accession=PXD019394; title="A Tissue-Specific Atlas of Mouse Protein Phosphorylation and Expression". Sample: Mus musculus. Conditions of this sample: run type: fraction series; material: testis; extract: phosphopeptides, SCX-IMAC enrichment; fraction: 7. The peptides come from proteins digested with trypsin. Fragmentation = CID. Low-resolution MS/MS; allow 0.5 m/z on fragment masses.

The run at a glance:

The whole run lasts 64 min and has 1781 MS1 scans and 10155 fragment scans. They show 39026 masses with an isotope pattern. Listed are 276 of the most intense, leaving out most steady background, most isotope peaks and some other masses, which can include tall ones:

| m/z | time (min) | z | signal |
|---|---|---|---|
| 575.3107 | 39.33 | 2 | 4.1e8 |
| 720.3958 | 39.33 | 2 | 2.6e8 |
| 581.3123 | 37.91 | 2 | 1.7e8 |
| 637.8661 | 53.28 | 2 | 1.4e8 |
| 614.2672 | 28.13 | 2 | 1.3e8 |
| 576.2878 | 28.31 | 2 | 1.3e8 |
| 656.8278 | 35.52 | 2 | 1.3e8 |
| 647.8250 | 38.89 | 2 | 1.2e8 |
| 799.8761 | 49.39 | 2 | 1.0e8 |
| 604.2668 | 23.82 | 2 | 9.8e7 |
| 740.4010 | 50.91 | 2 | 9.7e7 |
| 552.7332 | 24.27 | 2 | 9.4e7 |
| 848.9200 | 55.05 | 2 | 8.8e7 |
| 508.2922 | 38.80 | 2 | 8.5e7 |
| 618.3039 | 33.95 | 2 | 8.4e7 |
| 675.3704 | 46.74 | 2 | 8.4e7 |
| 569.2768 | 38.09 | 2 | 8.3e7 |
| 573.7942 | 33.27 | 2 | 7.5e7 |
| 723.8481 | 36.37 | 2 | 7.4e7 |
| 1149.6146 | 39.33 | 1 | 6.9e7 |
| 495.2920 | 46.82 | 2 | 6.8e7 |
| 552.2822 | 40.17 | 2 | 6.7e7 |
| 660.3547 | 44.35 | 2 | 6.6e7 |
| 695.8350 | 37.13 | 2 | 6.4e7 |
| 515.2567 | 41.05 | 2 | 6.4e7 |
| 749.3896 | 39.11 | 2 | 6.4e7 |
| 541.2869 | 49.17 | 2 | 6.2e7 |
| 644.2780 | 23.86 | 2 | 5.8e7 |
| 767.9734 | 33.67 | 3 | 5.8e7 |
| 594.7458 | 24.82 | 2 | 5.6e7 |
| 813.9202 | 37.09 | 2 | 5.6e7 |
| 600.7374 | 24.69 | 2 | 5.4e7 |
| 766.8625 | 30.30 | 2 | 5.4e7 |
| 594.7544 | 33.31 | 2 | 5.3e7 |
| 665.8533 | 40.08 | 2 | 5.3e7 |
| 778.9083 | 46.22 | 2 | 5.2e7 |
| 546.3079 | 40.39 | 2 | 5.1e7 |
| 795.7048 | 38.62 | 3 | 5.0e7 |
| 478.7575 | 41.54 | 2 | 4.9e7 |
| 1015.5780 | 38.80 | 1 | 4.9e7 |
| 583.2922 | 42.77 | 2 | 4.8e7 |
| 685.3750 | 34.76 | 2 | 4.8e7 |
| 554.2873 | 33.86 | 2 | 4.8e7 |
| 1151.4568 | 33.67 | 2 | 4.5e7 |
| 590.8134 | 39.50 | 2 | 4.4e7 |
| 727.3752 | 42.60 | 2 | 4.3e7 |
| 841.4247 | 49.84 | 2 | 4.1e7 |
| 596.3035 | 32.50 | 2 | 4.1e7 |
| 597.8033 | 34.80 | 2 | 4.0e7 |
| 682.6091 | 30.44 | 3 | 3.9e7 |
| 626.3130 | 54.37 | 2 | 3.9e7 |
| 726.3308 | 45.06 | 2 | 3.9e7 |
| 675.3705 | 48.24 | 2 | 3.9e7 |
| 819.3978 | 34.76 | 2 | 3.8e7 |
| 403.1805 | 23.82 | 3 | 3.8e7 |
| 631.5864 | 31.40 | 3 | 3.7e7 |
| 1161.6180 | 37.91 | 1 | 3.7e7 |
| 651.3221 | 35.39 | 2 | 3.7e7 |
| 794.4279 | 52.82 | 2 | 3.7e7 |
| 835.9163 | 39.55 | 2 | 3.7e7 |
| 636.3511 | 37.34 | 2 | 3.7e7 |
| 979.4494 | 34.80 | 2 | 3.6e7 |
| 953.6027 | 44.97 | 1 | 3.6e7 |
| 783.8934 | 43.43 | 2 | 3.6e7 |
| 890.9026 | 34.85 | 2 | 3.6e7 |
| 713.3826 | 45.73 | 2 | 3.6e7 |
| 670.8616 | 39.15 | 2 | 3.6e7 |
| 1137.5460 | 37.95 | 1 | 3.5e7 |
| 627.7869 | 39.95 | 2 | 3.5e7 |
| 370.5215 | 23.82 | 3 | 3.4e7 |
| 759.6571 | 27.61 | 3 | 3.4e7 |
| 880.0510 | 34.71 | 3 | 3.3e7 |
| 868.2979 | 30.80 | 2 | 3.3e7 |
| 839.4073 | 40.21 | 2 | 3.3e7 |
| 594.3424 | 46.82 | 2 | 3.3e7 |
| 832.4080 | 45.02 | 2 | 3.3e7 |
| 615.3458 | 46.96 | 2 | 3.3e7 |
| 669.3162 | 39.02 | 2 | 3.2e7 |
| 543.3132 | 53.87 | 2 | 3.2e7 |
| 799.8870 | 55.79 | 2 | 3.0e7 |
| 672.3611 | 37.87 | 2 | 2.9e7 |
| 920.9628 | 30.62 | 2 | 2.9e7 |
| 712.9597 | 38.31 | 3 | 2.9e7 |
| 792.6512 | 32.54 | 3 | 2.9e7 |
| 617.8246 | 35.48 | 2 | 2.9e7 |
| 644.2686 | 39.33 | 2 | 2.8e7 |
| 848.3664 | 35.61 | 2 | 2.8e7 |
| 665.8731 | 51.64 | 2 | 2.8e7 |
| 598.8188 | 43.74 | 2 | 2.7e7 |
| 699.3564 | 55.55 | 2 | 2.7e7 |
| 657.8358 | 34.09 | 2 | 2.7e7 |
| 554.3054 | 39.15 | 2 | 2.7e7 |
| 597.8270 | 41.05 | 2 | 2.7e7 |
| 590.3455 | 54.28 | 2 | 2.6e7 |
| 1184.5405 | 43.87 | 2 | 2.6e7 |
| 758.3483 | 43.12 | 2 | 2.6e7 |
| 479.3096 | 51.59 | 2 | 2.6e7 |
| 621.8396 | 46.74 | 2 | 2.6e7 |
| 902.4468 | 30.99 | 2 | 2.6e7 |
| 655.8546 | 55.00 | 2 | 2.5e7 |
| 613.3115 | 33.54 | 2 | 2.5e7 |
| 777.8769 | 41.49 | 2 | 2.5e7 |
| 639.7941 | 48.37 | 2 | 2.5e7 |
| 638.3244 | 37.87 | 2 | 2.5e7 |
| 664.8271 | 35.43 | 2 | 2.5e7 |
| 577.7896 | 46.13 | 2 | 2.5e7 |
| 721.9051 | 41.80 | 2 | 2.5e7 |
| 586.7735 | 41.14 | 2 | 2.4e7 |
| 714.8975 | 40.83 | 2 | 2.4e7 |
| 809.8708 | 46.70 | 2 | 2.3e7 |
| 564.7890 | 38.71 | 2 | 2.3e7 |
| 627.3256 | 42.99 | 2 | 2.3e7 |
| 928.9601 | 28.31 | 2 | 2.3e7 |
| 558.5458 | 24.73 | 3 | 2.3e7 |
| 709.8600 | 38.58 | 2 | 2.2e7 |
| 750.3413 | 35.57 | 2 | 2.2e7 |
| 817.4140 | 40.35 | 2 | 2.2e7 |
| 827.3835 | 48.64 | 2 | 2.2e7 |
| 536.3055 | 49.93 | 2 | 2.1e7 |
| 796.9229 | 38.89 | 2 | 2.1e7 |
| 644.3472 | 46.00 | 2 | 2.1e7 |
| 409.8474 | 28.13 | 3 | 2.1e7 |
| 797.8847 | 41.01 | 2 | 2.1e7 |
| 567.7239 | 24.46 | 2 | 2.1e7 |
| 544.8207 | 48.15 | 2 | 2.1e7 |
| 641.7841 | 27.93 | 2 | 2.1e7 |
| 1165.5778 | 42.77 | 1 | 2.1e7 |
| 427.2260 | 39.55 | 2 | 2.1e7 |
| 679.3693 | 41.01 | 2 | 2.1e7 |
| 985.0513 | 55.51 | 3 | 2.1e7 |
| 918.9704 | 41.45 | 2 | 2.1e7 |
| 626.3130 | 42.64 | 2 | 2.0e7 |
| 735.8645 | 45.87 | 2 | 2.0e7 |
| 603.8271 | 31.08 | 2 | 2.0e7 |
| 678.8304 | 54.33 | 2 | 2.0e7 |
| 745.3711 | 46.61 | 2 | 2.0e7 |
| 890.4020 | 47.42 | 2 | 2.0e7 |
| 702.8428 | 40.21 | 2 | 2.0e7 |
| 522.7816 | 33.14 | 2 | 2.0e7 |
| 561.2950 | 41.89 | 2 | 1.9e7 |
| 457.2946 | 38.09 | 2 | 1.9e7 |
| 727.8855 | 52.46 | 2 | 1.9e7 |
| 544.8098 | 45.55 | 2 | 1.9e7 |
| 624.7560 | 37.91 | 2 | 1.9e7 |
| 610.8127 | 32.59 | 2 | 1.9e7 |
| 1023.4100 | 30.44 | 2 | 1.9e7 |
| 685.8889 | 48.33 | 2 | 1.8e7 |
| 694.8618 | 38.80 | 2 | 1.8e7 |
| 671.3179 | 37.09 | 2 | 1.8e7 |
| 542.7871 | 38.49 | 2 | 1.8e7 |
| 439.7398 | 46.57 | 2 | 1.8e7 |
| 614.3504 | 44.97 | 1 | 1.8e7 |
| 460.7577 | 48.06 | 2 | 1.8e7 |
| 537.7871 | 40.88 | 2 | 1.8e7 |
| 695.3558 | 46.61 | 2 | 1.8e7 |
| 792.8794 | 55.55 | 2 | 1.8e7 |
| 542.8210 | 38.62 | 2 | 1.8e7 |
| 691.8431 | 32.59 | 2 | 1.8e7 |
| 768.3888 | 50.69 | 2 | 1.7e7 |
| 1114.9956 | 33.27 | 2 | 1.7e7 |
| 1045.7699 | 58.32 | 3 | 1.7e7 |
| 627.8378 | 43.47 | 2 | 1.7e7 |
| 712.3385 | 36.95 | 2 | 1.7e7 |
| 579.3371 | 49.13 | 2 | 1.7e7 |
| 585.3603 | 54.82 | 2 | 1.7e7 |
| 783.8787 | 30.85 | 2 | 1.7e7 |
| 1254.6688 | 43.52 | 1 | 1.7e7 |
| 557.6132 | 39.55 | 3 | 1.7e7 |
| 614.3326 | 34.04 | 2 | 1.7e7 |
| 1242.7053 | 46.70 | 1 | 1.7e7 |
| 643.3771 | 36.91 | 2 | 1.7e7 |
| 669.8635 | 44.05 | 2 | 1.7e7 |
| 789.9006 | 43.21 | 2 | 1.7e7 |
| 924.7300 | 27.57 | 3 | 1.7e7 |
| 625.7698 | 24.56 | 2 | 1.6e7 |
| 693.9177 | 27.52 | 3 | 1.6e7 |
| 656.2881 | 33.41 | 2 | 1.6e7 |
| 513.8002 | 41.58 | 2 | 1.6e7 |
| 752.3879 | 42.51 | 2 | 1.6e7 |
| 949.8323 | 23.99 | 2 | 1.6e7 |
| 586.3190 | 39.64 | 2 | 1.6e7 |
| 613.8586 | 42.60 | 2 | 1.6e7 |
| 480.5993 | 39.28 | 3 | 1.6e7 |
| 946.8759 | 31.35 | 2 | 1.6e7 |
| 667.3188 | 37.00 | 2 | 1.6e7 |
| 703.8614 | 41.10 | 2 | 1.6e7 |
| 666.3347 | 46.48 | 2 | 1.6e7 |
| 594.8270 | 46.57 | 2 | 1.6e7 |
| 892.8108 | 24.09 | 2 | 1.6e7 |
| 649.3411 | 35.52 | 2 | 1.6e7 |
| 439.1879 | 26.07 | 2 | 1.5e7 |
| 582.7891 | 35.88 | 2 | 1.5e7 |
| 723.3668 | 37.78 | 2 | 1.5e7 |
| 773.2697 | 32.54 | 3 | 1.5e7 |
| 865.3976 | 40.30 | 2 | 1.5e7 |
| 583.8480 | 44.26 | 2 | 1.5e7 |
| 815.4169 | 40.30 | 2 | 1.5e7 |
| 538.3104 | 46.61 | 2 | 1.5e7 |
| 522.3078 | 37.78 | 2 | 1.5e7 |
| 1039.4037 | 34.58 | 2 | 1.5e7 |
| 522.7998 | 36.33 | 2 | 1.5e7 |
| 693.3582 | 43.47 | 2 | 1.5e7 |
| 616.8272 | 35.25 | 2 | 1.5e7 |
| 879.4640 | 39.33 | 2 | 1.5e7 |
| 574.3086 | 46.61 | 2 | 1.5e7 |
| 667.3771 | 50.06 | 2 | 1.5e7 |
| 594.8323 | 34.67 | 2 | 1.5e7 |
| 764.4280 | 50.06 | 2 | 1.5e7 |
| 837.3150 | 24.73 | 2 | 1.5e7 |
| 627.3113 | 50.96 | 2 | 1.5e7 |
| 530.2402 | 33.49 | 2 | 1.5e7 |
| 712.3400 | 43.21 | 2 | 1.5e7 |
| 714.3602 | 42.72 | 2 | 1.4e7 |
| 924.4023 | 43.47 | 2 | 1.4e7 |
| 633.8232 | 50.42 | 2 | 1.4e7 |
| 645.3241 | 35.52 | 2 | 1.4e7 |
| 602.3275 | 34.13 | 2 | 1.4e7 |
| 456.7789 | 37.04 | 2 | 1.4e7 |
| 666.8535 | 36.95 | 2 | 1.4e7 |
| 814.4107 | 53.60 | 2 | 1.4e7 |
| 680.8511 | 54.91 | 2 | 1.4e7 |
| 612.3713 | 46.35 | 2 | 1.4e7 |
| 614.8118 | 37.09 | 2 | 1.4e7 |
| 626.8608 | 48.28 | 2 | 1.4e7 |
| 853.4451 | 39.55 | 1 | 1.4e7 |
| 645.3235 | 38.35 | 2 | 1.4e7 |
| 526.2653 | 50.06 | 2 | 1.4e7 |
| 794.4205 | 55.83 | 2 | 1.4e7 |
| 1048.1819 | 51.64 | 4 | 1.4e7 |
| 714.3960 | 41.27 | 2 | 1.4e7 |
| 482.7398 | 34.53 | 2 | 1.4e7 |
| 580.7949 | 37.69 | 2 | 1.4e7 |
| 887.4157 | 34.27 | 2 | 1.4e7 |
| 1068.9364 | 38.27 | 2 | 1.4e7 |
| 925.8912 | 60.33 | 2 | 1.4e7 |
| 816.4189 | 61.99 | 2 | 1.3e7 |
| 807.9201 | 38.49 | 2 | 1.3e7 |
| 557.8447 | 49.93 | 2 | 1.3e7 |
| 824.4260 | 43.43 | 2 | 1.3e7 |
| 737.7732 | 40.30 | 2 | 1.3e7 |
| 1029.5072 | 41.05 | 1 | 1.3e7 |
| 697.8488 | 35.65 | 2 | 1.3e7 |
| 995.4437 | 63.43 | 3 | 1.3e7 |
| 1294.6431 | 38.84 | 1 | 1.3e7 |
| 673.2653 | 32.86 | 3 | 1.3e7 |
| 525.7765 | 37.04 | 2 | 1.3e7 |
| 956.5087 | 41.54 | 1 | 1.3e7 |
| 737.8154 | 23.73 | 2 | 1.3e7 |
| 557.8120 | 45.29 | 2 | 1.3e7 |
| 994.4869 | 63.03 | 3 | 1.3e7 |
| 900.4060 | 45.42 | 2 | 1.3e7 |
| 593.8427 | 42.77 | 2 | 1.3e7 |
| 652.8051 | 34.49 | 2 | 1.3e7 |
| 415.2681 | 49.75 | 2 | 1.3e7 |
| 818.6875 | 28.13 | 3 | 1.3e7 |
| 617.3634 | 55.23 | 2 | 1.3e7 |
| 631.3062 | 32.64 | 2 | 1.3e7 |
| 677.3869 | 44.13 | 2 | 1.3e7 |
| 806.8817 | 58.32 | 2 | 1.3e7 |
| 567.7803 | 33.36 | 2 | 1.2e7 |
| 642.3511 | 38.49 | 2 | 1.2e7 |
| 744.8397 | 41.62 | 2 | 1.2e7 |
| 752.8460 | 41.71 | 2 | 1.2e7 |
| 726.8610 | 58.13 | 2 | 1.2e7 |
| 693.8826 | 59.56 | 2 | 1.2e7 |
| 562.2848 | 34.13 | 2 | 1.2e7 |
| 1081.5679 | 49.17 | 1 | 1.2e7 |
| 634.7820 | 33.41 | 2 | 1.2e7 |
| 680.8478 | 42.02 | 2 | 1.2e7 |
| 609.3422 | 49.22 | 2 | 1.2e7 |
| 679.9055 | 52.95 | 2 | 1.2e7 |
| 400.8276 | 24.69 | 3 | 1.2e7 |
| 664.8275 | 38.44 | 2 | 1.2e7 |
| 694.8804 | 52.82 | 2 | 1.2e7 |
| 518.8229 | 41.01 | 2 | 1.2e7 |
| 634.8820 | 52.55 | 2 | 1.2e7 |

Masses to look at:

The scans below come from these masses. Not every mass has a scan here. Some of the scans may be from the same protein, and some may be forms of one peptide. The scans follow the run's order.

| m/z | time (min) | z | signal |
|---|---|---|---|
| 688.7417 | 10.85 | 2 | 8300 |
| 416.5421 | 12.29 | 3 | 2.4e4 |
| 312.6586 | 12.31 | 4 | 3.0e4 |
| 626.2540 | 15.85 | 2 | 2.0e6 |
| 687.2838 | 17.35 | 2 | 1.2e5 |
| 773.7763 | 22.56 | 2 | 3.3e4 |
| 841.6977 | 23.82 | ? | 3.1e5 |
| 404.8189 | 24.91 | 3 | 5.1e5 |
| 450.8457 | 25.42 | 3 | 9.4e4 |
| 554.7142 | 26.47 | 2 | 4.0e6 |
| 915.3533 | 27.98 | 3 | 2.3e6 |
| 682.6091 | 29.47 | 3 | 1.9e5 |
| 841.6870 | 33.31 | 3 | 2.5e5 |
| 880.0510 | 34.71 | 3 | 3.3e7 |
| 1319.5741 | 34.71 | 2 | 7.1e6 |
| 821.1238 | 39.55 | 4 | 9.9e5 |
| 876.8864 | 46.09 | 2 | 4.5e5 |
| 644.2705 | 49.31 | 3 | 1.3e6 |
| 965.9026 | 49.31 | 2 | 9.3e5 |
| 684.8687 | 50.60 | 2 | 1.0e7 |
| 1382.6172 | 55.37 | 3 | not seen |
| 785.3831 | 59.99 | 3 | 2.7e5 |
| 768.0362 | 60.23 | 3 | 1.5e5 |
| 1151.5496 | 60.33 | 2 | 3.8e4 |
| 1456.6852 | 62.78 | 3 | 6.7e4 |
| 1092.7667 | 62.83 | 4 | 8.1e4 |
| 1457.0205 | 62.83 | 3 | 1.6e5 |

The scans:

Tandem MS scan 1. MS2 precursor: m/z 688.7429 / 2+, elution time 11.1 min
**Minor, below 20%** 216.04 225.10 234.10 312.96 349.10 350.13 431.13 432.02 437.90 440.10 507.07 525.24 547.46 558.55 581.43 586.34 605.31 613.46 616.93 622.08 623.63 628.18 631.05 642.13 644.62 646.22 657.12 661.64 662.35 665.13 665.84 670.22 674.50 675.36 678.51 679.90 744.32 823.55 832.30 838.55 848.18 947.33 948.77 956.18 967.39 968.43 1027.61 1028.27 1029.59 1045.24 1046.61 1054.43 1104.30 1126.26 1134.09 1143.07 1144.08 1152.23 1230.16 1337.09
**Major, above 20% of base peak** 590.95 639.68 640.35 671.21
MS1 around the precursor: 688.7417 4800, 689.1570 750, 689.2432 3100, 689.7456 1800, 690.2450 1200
Ions assigned: 216.04 = y2-H2O, 225.10 = b2, 234.10 = y2, 349.10 = y3, 350.13 = y3 13C, 431.13 = y4-NH3, 639.68 = precursor-H3PO4²⁺, 674.50 = y6, 675.36 = y6 13C, 679.90 = precursor-H2O²⁺, 967.39 = y9-H3PO4, 1028.27 = b9, 1045.24 = b10-H3PO4, 1054.43 = y10-H3PO4, 1143.07 = b10, 1144.08 = b10 13C, 1152.23 = y10, 1230.16 = b11
Peptide candidates:
1) SHSGS(+79.97)S(+79.97)PEVDSK (prob. 0.75)
2) SHS(+79.97)GSS(+79.97)PEVDSK (prob. 0.20)
Same sequence; the site is what is uncertain.

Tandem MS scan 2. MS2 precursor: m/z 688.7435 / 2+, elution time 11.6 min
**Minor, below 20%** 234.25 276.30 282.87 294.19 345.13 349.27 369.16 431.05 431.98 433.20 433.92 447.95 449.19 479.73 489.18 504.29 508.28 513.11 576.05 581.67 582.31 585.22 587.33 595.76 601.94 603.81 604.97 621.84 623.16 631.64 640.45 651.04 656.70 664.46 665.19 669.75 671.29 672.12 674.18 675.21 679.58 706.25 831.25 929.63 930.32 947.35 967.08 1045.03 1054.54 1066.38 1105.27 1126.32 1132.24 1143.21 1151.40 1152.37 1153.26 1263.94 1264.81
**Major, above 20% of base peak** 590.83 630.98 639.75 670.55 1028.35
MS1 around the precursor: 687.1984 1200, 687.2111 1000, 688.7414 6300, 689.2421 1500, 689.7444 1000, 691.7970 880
Ions assigned: 234.25 = y2, 294.19 = b3-H2O, 349.27 = y3, 369.16 = b4, 639.75 = precursor-H3PO4²⁺, 674.18 = y6, 679.58 = precursor-H2O²⁺, 831.25 = b8-H3PO4, 930.32 = b9-H3PO4, 1028.35 = b9, 1054.54 = y10-H3PO4, 1132.24 = b11-H3PO4, 1143.21 = b10, 1152.37 = y10
Peptide candidates:
1) SHSGS(+79.97)S(+79.97)PEVDSK (prob. 0.60)
2) SHS(+79.97)GSS(+79.97)PEVDSK (prob. 0.25)
Same sequence; the site is what is uncertain.

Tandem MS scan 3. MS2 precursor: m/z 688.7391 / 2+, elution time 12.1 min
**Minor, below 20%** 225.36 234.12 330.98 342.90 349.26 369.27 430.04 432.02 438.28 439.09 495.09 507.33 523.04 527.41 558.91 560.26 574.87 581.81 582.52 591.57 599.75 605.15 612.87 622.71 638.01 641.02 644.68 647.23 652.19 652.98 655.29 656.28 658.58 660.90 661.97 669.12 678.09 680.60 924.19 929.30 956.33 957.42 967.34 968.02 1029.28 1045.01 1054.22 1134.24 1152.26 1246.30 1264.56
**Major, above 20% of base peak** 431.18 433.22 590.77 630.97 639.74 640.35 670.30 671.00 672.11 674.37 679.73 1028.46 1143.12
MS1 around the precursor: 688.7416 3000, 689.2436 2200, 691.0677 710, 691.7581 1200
Ions assigned: 234.12 = y2, 349.26 = y3, 369.27 = b4, 431.18 = y4-NH3, 432.02 = y4-NH3 13C, 438.28 = b5-H3PO4, 560.26 = y5-NH3, 605.15 = b6-H3PO4, 639.74 = precursor-H3PO4²⁺, 674.37 = y6, 679.73 = precursor-H2O²⁺, 929.30 = b8, 967.34 = y9-H3PO4, 1028.46 = b9, 1029.28 = b9 13C, 1054.22 = y10-H3PO4, 1134.24 = y10-H2O, 1143.12 = b10, 1152.26 = y10
Peptide candidates:
1) SHSGS(+79.97)S(+79.97)PEVDSK (prob. 0.70)
2) SHS(+79.97)GSS(+79.97)PEVDSK (prob. 0.25)
Same sequence; the site is what is uncertain.

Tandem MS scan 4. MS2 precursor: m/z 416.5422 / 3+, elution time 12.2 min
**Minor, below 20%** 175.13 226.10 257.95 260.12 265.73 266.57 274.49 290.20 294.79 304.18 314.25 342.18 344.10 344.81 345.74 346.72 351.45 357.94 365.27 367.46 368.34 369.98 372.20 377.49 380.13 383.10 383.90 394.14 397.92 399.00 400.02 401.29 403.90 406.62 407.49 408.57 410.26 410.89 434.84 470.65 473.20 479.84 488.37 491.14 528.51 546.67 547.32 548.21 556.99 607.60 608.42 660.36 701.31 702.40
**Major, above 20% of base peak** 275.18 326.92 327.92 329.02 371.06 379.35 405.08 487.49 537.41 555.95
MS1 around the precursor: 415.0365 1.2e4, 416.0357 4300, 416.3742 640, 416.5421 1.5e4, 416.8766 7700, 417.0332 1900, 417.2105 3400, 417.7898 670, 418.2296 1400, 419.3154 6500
Ions assigned: 175.13 = y1, 275.18 = b2, 290.20 = y2, 294.79 = b5²⁺, 371.06 = y9³⁺, 379.35 = y6²⁺, 401.29 = y3-H2O, 473.20 = b4-H2O, 487.49 = y8²⁺, 491.14 = b4, 537.41 = b9²⁺, 547.32 = y4, 548.21 = y4 13C, 555.95 = y9²⁺, 660.36 = y5, 701.31 = b6
Peptide candidates:
1) HHSEPLKEDR (prob. 0.99)

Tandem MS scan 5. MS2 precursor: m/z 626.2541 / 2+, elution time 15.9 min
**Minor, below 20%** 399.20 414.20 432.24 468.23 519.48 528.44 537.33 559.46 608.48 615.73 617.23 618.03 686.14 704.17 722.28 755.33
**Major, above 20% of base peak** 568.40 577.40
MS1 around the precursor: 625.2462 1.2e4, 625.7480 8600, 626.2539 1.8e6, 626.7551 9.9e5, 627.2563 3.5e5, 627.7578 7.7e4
Ions assigned: 432.24 = y4, 468.23 = b4-H3PO4, 577.40 = precursor-H3PO4²⁺, 617.23 = precursor-H2O²⁺, 722.28 = b6-H3PO4, 755.33 = y7-H3PO4
Peptide candidates:
1) REIS(+79.97)SS(+79.97)PTSK (prob. 0.50)
2) REIS(+79.97)S(+79.97)SPTSK (prob. 0.25)
3) REISS(+79.97)S(+79.97)PTSK (prob. 0.10)
4) none of these (prob. 0.15)
Same sequence; the site is what is uncertain.

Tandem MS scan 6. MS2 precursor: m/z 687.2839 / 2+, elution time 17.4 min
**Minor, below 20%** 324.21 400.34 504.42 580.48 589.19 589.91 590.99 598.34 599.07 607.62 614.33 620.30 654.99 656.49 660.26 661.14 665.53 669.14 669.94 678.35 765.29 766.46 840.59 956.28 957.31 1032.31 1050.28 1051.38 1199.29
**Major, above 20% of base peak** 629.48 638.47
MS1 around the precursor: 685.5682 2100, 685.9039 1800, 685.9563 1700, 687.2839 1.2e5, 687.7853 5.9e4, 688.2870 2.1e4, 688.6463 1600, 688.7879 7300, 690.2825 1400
Ions assigned: 324.21 = b2, 400.34 = y3, 580.48 = y5-H2O, 598.34 = y5, 638.47 = precursor-H3PO4²⁺, 765.29 = y6, 766.46 = y6 13C, 956.28 = b8-H2O, 1050.28 = y9, 1051.38 = y9 13C
Peptide candidates:
1) RS(+79.97)PTSS(+79.97)PTPQR (prob. 0.45)
2) RS(+79.97)PTSSPT(+79.97)PQR (prob. 0.35)
3) none of these (prob. 0.20)
Same sequence; the site is what is uncertain.

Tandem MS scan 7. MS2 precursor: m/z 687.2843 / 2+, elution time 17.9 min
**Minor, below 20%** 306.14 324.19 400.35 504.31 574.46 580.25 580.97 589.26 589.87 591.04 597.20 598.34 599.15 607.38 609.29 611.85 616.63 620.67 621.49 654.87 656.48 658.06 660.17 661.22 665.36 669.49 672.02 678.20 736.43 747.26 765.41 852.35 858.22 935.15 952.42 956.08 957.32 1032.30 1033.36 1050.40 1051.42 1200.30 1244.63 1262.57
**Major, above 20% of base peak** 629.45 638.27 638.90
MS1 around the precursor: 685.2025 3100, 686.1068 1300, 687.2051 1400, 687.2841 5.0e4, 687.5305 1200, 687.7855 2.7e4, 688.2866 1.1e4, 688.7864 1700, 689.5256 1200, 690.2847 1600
Ions assigned: 324.19 = b2, 400.35 = y3, 504.31 = b4-H2O, 580.25 = y5-H2O, 598.34 = y5, 599.15 = y5 13C, 609.29 = b5, 638.27 = precursor-H3PO4²⁺, 765.41 = y6, 1050.40 = y9
Peptide candidates:
1) RS(+79.97)PTSS(+79.97)PTPQR (prob. 0.50)
2) RS(+79.97)PTSSPT(+79.97)PQR (prob. 0.45)
Same sequence; the site is what is uncertain.

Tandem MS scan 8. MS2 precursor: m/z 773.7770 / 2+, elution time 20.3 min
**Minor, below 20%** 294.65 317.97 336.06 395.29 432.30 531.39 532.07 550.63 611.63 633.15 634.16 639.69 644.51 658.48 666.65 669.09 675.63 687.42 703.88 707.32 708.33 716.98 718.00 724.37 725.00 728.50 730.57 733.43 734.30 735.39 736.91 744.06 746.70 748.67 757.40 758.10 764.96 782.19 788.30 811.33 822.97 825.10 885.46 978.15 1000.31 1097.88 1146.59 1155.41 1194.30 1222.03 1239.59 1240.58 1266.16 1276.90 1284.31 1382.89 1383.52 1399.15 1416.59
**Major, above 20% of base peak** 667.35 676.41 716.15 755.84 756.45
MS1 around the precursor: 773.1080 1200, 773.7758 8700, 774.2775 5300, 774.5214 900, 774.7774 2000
Ions assigned: 336.06 = b3-NH3, 432.30 = y4, 644.51 = y6, 666.65 = y11²⁺, 764.96 = precursor-H2O²⁺, 811.33 = y7, 885.46 = b7-H2O, 1000.31 = b8, 1194.30 = y10, 1284.31 = b11-NH3, 1383.52 = b12-NH3
Peptide candidates:
1) QSHSES(+79.97)S(+79.97)PDGEVK (prob. 0.60)
2) QSHS(+79.97)ESS(+79.97)PDGEVK (prob. 0.35)
Same sequence; the site is what is uncertain.

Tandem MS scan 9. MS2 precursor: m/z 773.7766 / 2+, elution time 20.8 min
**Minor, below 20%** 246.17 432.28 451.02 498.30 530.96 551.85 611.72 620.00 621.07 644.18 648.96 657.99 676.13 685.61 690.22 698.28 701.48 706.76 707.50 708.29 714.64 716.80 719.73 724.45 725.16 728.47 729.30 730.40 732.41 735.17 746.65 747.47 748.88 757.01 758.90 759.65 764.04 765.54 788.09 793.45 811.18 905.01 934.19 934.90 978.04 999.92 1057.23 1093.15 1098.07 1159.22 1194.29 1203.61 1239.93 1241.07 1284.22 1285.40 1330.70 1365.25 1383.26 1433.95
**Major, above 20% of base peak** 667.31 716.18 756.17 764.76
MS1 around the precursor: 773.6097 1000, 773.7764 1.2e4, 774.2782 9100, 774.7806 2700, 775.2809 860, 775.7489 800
Ions assigned: 246.17 = y2, 432.28 = y4, 644.18 = y6, 724.45 = precursor-H3PO4²⁺, 764.76 = precursor-H2O²⁺, 811.18 = y7, 1098.07 = b9-NH3, 1194.29 = y10, 1284.22 = b11-NH3, 1285.40 = b11-NH3 13C, 1383.26 = b12-NH3
Peptide candidates:
1) QSHSES(+79.97)S(+79.97)PDGEVK (prob. 0.55)
2) QSHS(+79.97)ESS(+79.97)PDGEVK (prob. 0.25)
3) QS(+79.97)HSESS(+79.97)PDGEVK (prob. 0.15)
Same sequence; the site is what is uncertain.

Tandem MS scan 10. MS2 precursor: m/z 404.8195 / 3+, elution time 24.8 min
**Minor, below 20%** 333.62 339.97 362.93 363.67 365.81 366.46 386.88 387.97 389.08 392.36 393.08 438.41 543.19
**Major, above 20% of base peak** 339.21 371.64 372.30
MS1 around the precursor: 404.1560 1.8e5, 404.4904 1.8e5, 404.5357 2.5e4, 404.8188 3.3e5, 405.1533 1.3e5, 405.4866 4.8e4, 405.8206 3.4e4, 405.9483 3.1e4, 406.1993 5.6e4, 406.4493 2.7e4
Ions assigned: -
Peptide candidates: unassigned

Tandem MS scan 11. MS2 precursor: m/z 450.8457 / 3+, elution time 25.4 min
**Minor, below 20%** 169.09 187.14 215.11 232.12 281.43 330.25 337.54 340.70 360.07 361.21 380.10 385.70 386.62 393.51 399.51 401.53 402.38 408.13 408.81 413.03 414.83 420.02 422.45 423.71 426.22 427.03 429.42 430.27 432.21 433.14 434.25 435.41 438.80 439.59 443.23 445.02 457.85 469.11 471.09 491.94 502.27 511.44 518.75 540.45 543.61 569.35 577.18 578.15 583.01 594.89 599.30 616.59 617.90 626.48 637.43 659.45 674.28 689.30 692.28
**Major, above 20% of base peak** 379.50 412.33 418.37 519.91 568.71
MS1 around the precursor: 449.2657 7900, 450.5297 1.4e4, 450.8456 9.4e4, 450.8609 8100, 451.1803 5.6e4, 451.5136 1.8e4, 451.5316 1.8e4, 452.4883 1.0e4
Ions assigned: 330.25 = y5²⁺, 379.50 = y9³⁺, 418.37 = precursor-H3PO4³⁺, 438.80 = b8²⁺, 511.44 = b9-H3PO4²⁺, 519.91 = y9-H3PO4²⁺, 568.71 = y9²⁺, 577.18 = y10-H3PO4²⁺, 626.48 = y10²⁺, 674.28 = b6-H2O
Peptide candidates:
1) VDGPRS(+79.97)PSY(+79.97)GR (prob. 0.50)
2) VDGPRS(+79.97)PS(+79.97)YGR (prob. 0.45)
Same sequence; the site is what is uncertain.

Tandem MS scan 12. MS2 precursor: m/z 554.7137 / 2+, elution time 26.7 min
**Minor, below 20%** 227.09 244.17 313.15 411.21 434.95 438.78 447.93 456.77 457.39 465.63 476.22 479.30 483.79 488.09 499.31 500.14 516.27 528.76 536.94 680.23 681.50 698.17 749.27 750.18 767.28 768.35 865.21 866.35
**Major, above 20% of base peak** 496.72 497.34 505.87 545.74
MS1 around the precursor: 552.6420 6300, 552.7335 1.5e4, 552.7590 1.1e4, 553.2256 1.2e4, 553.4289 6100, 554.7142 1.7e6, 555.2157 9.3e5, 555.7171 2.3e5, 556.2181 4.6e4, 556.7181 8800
Ions assigned: 244.17 = y2, 499.31 = b4-H3PO4, 500.14 = b4-H3PO4 13C, 505.87 = precursor-H3PO4²⁺, 545.74 = precursor-H2O²⁺, 767.28 = b6-H3PO4 or y6-H2O, 865.21 = b6, 866.35 = b6 13C
Peptide candidates:
1) S(+79.97)RSWTS(+79.97)PK (prob. 0.70)
2) S(+79.97)RSWT(+79.97)SPK (prob. 0.15)
3) SRSWT(+79.97)S(+79.97)PK (prob. 0.10)
Same sequence; the site is what is uncertain.

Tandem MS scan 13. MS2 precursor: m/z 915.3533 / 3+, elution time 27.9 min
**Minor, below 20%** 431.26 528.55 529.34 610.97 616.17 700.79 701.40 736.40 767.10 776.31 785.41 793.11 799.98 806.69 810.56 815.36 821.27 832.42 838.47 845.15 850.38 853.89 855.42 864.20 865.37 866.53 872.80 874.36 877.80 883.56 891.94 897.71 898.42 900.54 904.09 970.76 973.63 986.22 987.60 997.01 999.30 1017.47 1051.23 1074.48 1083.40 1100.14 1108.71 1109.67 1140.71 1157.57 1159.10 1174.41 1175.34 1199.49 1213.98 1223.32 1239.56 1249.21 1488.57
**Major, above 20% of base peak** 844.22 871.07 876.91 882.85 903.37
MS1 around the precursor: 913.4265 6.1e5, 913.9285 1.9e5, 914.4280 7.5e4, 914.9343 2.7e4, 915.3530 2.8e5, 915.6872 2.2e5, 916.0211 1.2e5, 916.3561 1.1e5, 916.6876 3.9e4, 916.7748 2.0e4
Ions assigned: 431.26 = y4-H3PO4, 736.40 = y13-H3PO4²⁺, 785.41 = y13²⁺, 810.56 = b15²⁺, 815.36 = y15-H3PO4²⁺, 865.37 = b16-H2O²⁺ or b23-H2O³⁺, 874.36 = b16²⁺, 882.85 = precursor-H3PO4³⁺, 903.37 = b8, 973.63 = b18-H3PO4²⁺, 1017.47 = b9, 1074.48 = b10, 1108.71 = b20²⁺, 1157.57 = b11-H2O, 1159.10 = b21²⁺, 1223.32 = b22²⁺, 1488.57 = b14-H2O
Peptide candidates:
1) ESDTKNEVNGTSEDIKS(+79.97)EGDTQS(+79.97)N (prob. 0.40)
2) ESDTKNEVNGTS(+79.97)EDIKSEGDTQS(+79.97)N (prob. 0.40)
3) ESDTKNEVNGT(+79.97)SEDIKSEGDTQS(+79.97)N (prob. 0.10)
4) none of these (prob. 0.10)
Same sequence; the site is what is uncertain.

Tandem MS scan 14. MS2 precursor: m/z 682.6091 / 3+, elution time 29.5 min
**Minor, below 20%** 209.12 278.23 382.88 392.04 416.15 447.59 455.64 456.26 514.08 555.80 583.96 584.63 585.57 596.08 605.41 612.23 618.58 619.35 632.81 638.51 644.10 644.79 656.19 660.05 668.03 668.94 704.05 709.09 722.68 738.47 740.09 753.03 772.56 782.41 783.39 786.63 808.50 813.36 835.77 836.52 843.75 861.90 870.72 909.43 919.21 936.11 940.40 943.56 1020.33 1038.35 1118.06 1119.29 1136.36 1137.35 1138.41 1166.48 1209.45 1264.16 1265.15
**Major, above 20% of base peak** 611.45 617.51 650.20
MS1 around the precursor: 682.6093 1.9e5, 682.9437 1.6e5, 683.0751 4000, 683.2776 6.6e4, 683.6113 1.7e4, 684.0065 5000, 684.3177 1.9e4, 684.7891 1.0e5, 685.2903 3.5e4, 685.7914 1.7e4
Ions assigned: 392.04 = y8²⁺, 416.15 = y4, 583.96 = b10-H3PO4²⁺, 584.63 = y6, 585.57 = y6 13C, 611.45 = y12-H2O²⁺, 650.20 = precursor-H3PO4³⁺, 660.05 = y13-H2O²⁺, 668.94 = y13²⁺, 722.68 = b12-H2O²⁺, 782.41 = y8, 783.39 = y8 13C, 1038.35 = b9-H3PO4, 1136.36 = b9, 1137.35 = b9 13C, 1166.48 = b10-H3PO4
Peptide candidates:
1) HAS(+79.97)S(+79.97)S(+79.97)PESLKPTPAPGSR (prob. 0.98)

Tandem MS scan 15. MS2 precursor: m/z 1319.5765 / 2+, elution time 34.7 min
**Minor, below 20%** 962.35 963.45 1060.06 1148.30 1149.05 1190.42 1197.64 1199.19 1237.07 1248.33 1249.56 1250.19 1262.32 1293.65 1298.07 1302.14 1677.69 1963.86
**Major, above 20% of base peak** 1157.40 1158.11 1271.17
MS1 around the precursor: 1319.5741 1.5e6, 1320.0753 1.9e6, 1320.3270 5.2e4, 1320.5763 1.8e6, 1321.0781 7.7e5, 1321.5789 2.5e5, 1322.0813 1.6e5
Ions assigned: 962.35 = y8, 1157.40 = y21²⁺
Peptide candidates:
1) SGT(+79.97)PPRPGSVTNMQADEC(+57.02)TATPQR (prob. 0.45)
2) S(+79.97)GTPPRPGSVTNMQADEC(+57.02)TATPQR (prob. 0.10)
3) none of these (prob. 0.45)
Same sequence; the site is what is uncertain.

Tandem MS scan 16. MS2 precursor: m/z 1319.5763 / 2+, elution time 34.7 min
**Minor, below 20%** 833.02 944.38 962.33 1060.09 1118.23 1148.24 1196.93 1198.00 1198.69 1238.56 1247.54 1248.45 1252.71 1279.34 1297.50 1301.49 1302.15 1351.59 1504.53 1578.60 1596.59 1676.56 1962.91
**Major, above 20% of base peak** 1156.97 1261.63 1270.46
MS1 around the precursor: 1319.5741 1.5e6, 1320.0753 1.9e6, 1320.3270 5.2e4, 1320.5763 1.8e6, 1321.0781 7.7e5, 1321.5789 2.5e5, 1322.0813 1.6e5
Ions assigned: 944.38 = y8-H2O, 962.33 = y8, 1148.24 = y10, 1156.97 = y21²⁺, 1198.69 = y22-H3PO4²⁺, 1238.56 = y22-H2O²⁺, 1247.54 = y22²⁺, 1270.46 = precursor-H3PO4²⁺, 1578.60 = b16-H3PO4, 1676.56 = b16
Peptide candidates:
1) SGT(+79.97)PPRPGSVTNMQADEC(+57.02)TATPQR (prob. 0.85)
2) none of these (prob. 0.15)

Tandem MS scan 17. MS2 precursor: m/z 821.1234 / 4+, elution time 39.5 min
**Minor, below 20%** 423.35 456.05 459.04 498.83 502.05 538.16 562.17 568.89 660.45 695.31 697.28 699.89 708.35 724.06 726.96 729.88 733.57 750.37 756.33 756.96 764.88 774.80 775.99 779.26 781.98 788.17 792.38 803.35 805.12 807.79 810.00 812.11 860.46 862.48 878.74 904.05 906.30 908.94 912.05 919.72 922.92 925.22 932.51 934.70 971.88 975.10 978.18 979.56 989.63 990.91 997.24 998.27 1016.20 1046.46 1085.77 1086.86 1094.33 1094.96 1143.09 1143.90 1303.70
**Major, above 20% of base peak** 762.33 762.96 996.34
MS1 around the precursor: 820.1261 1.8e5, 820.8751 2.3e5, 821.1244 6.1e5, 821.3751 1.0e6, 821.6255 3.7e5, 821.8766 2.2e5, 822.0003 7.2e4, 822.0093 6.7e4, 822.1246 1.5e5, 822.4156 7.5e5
Ions assigned: 697.28 = b7, 762.96 = y20³⁺, 781.98 = b16²⁺, 862.48 = y23³⁺, 904.05 = y15²⁺, 932.51 = y16²⁺, 979.56 = b10-NH3, 996.34 = b10, 997.24 = b10 13C, 1094.96 = y19²⁺, 1303.70 = b13
Peptide candidates:
1) APISLSQDPSPPLN(+0.98)GSTT(+79.97)SC(+57.02)GPDRRT(+79.97)PSPK (prob. 0.55)
2) APISLSQDPSPPLNGSTTS(+79.97)C(+57.02)GPDRRTPS(+79.97)PK picked at isotope +1 (prob. 0.10)
3) APISLSQDPSPPLNGSTTSC(+57.02)GPDRRT(+79.97)PS(+79.97)PK picked at isotope +1 (prob. 0.05)
4) APISLSQDPSPPLNGSTT(+79.97)SC(+57.02)GPDRRTPS(+79.97)PK picked at isotope +1 (prob. 0.05)
5) none of these (prob. 0.25)

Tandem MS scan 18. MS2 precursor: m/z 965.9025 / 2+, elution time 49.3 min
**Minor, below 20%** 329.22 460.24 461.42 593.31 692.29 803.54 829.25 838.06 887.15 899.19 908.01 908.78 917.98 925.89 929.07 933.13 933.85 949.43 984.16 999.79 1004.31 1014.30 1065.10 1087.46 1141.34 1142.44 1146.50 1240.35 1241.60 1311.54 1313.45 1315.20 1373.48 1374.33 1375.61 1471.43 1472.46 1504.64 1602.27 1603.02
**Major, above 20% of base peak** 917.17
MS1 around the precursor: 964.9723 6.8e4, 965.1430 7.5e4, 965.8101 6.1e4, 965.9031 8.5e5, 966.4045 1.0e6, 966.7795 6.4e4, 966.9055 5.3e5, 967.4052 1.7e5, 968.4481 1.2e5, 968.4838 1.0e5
Ions assigned: 460.24 = y4, 461.42 = y4 13C, 593.31 = b6-H3PO4, 692.29 = b7-H3PO4, 803.54 = y14²⁺ or y7, 829.25 = b8-H3PO4, 838.06 = y15-H3PO4²⁺, 1014.30 = b9, 1141.34 = y10, 1142.44 = y10 13C, 1373.48 = b13-H3PO4, 1374.33 = b13-H3PO4 13C, 1471.43 = b13, 1472.46 = b13 13C, 1504.64 = b14-H3PO4
Peptide candidates:
1) SAS(+79.97)FFAVHSNPMDMPGR (prob. 0.90)
2) S(+79.97)ASFFAVHSNPMDMPGR (prob. 0.10)
Same sequence; the site is what is uncertain.

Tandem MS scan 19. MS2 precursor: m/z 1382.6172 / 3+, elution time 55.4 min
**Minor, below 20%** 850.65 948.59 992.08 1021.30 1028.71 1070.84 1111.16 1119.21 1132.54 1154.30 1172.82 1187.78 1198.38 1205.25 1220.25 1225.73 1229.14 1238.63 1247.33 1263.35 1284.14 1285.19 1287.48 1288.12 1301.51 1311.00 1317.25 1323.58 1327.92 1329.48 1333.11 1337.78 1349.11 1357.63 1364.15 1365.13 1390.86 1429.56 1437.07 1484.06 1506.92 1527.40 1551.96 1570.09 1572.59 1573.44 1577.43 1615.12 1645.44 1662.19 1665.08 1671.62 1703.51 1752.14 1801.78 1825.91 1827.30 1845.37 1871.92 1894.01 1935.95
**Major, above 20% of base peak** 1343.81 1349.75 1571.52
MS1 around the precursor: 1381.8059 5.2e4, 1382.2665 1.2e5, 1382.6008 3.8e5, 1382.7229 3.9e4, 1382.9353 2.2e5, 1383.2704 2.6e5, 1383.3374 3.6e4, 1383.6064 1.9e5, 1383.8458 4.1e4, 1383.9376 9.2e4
Ions assigned: 1132.54 = b22-H3PO4²⁺, 1187.78 = y22-H3PO4²⁺, 1287.48 = b24²⁺ or b25-H3PO4²⁺, 1349.75 = precursor-H3PO4³⁺, 1571.52 = y14, 1572.59 = y14 13C, 1577.43 = b30-H3PO4²⁺, 1871.92 = b35²⁺, 1894.01 = y35²⁺, 1935.95 = b36²⁺
Peptide candidates:
1) SRDSPTGSSGSFHLC(+57.02)PGVT(+79.97)PSS(+79.97)IVPGESC(+57.02)FSASFVQQK picked at isotope +1 (prob. 0.10)
2) SRDS(+79.97)PTGS(+79.97)SGSFHLC(+57.02)PGVTPSSIVPGESC(+57.02)FSASFVQQK picked at isotope +1 (prob. 0.10)
3) S(+79.97)RDS(+79.97)PTGSSGSFHLC(+57.02)PGVTPSSIVPGESC(+57.02)FSASFVQQK picked at isotope +1 (prob. 0.05)
4) SRDS(+79.97)PTGSS(+79.97)GSFHLC(+57.02)PGVTPSSIVPGESC(+57.02)FSASFVQQK picked at isotope +1 (prob. 0.05)
5) none of these (prob. 0.70)
Same sequence; the site is what is uncertain.

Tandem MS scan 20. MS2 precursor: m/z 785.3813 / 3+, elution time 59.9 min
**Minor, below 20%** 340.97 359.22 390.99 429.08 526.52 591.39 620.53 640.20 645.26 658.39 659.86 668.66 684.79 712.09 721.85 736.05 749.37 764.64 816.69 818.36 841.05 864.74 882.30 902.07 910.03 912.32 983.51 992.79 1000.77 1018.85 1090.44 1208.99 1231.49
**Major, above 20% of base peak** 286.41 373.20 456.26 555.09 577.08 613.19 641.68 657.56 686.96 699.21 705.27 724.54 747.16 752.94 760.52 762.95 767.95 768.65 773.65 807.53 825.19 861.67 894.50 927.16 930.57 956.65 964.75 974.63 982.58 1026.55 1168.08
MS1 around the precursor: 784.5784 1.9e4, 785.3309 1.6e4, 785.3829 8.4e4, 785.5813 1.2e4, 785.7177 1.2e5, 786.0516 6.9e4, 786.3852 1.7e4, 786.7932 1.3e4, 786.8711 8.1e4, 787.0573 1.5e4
Ions assigned: 373.20 = b3, 390.99 = y3, 577.08 = y5, 645.26 = b6, 659.86 = b12-H2O²⁺, 668.66 = b12²⁺, 699.21 = y12²⁺, 705.27 = y6, 752.94 = precursor-H3PO4³⁺, 818.36 = y7, 825.19 = b15²⁺, 912.32 = y16²⁺, 982.58 = b18²⁺, 1090.44 = b20²⁺
Peptide candidates:
1) SRESANQPSS(+79.97)VLSLLQSVSER (prob. 0.40)
2) SRESANQPS(+79.97)SVLSLLQSVSER (prob. 0.35)
3) SRESANQPSSVLS(+79.97)LLQSVSER (prob. 0.20)
Same sequence; the site is what is uncertain.

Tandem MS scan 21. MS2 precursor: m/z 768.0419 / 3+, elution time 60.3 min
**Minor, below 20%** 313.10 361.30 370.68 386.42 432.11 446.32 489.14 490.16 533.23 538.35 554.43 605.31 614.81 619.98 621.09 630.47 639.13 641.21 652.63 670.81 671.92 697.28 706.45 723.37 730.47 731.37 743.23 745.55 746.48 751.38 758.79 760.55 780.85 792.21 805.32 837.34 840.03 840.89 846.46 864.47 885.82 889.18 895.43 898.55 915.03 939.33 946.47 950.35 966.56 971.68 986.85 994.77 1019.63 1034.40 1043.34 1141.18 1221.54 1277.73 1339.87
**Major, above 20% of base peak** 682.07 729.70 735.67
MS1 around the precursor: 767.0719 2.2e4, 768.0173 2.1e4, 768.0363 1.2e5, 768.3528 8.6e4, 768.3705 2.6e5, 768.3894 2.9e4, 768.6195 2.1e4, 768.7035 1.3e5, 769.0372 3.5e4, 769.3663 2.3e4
Ions assigned: 361.30 = y3, 533.23 = b4, 619.98 = y10²⁺, 670.81 = b12-H3PO4²⁺, 731.37 = y13-H3PO4²⁺, 735.67 = precursor-H3PO4³⁺, 743.23 = b6, 780.85 = y13²⁺, 792.21 = b14-H3PO4²⁺, 837.34 = y14²⁺, 846.46 = y7-H2O, 864.47 = y7, 915.03 = b15²⁺, 950.35 = y16-NH3²⁺ or y16-H2O²⁺, 966.56 = b9-H3PO4, 971.68 = b16²⁺, 1221.54 = y10-NH3
Peptide candidates:
1) TFHFPLPGS(+79.97)PNYENFILTK (prob. 0.98)

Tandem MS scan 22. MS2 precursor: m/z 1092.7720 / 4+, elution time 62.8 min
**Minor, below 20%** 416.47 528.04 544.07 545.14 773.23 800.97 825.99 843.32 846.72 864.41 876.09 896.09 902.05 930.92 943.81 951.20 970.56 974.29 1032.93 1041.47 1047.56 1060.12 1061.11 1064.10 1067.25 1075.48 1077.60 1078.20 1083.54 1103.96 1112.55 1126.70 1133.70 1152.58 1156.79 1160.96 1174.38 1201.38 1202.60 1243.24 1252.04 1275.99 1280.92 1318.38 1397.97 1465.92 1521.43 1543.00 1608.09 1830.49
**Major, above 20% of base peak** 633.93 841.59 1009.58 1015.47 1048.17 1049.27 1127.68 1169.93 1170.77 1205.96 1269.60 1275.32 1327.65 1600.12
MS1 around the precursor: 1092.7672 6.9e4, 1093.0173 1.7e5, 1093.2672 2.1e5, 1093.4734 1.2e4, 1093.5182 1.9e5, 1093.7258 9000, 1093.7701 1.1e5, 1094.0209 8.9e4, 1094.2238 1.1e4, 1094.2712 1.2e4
Ions assigned: 545.14 = b5, 633.93 = y10²⁺, 773.23 = y6, 800.97 = b16²⁺, 846.72 = y22³⁺, 970.56 = b10, 1015.47 = b20²⁺, 1041.47 = b11, 1048.17 = y18²⁺, 1064.10 = b21-H2O²⁺, 1133.70 = y30³⁺, 1169.93 = y20²⁺, 1205.96 = y21²⁺, 1269.60 = b13 or y22²⁺, 1275.32 = y35³⁺, 1608.09 = y28²⁺
Peptide candidates:
1) VLGFQPGPSSALDDDTDDQADEPLSAAEFLHLQDILQEDR (prob. 0.90)

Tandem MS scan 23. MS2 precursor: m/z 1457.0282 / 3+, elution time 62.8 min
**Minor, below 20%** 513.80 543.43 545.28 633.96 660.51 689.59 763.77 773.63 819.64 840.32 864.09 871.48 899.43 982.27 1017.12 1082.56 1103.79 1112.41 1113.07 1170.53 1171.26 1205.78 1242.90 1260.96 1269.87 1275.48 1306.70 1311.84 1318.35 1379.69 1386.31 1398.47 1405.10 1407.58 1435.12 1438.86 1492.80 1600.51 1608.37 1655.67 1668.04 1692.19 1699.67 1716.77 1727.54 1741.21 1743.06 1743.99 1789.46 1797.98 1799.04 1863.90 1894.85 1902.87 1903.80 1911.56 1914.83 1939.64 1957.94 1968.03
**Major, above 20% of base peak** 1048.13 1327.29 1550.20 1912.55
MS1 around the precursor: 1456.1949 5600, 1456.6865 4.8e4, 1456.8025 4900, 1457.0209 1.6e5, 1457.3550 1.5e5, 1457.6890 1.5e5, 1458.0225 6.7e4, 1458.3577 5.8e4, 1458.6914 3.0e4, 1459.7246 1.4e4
Ions assigned: 545.28 = b5, 633.96 = y10²⁺, 660.51 = y5, 773.63 = y6, 864.09 = y14²⁺, 871.48 = y7-NH3, 899.43 = y15²⁺, 1048.13 = y18²⁺, 1170.53 = y20²⁺, 1242.90 = b24²⁺, 1260.96 = y22-H2O²⁺, 1269.87 = b13 or y22²⁺, 1275.48 = y35³⁺, 1318.35 = y36³⁺ or y23-H2O²⁺, 1327.29 = y23²⁺, 1386.31 = y38³⁺, 1492.80 = y26²⁺, 1550.20 = y27²⁺, 1668.04 = b32-H2O²⁺, 1741.21 = b33²⁺, 1789.46 = b34-H2O²⁺, 1797.98 = y15, 1799.04 = y15 13C, 1863.90 = y34²⁺, 1903.80 = y35-H2O²⁺, 1911.56 = b36²⁺, 1912.55 = y35²⁺
Peptide candidates:
1) VLGFQPGPSSALDDDTDDQADEPLSAAEFLHLQDILQEDR picked at isotope +1 (prob. 0.95)

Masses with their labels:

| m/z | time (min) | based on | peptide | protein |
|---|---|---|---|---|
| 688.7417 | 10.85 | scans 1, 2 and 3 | SHSGS(+79.97)S(+79.97)PEVDSK (site uncertain) | Srrm2 |
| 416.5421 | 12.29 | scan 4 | HHSEPLKEDR | Fnip1 |
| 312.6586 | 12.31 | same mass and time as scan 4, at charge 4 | HHSEPLKEDR | Fnip1 |
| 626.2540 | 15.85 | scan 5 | REIS(+79.97)SS(+79.97)PTSK (site uncertain) | Srrm2 |
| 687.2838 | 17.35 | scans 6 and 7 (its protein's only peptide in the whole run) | RS(+79.97)PTSS(+79.97)PTPQR (site uncertain) | Dnm1 (rests on one peptide) |
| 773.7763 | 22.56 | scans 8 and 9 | QSHSES(+79.97)S(+79.97)PDGEVK (site uncertain) | Srrm2 |
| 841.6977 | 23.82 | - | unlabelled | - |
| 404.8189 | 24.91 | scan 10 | unlabelled | - |
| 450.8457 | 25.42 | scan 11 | VDGPRS(+79.97)PSY(+79.97)GR (site uncertain) | Srsf1 |
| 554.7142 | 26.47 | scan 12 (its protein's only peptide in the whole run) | S(+79.97)RSWTS(+79.97)PK (site uncertain) | Srsf10 (rests on one peptide) |
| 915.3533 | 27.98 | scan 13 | ESDTKNEVNGTSEDIKS(+79.97)EGDTQS(+79.97)N (site uncertain) | Luc7l3 |
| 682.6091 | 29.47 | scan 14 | HAS(+79.97)S(+79.97)S(+79.97)PESLKPTPAPGSR | Srrm2 |
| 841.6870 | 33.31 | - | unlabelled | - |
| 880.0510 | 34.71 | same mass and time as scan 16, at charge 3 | SGT(+79.97)PPRPGSVTNMQADEC(+57.02)TATPQR | Srrm2 |
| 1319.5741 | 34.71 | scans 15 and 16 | SGT(+79.97)PPRPGSVTNMQADEC(+57.02)TATPQR | Srrm2 |
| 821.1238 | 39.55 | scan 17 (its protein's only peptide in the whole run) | APISLSQDPSPPLN(+0.98)GSTT(+79.97)SC(+57.02)GPDRRT(+79.97)PSPK (uncertain) | Map1a, if the peptide is right (rests on one peptide) |
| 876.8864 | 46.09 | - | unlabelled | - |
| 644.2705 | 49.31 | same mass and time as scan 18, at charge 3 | SAS(+79.97)FFAVHSNPMDMPGR (site uncertain) | Fnip1 |
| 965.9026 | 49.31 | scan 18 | SAS(+79.97)FFAVHSNPMDMPGR (site uncertain) | Fnip1 |
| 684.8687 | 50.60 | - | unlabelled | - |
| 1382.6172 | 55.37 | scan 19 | SRDSPTGSSGSFHLC(+57.02)PGVT(+79.97)PSS(+79.97)IVPGESC(+57.02)FSASFVQQK picked at isotope +1 (only a guess) | Srrm2, if the peptide is right |
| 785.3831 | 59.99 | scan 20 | SRESANQPSS(+79.97)VLSLLQSVSER (site uncertain) | Crybg3 |
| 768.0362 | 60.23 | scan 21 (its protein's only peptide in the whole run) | TFHFPLPGS(+79.97)PNYENFILTK | Rexo5 (rests on one peptide) |
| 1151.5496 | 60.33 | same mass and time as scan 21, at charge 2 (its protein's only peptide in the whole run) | TFHFPLPGS(+79.97)PNYENFILTK | Rexo5 (rests on one peptide) |
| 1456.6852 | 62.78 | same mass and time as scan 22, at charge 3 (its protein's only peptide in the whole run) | VLGFQPGPSSALDDDTDDQADEPLSAAEFLHLQDILQEDR | Tsx (rests on one peptide) |
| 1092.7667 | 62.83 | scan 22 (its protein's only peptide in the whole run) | VLGFQPGPSSALDDDTDDQADEPLSAAEFLHLQDILQEDR | Tsx (rests on one peptide) |
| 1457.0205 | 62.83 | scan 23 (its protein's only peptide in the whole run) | VLGFQPGPSSALDDDTDDQADEPLSAAEFLHLQDILQEDR picked at isotope +1 | Tsx (rests on one peptide) |

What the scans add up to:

- Scans 1, 2, 3, 5, 8, 9, 14 and 16: 5 peptides of Serine/arginine repetitive matrix protein 2 (Srrm2, Q8BTI8). These scans cover residues 431-458, 821-857 and 1533-1544 of its 2703 residues. Scans 15 and 19 may belong here too.
- Scans 4 and 18: 2 peptides of Folliculin-interacting protein 1 (Fnip1, Q68FD7). These scans cover residues 230-246 and 779-788 of its 1165 residues.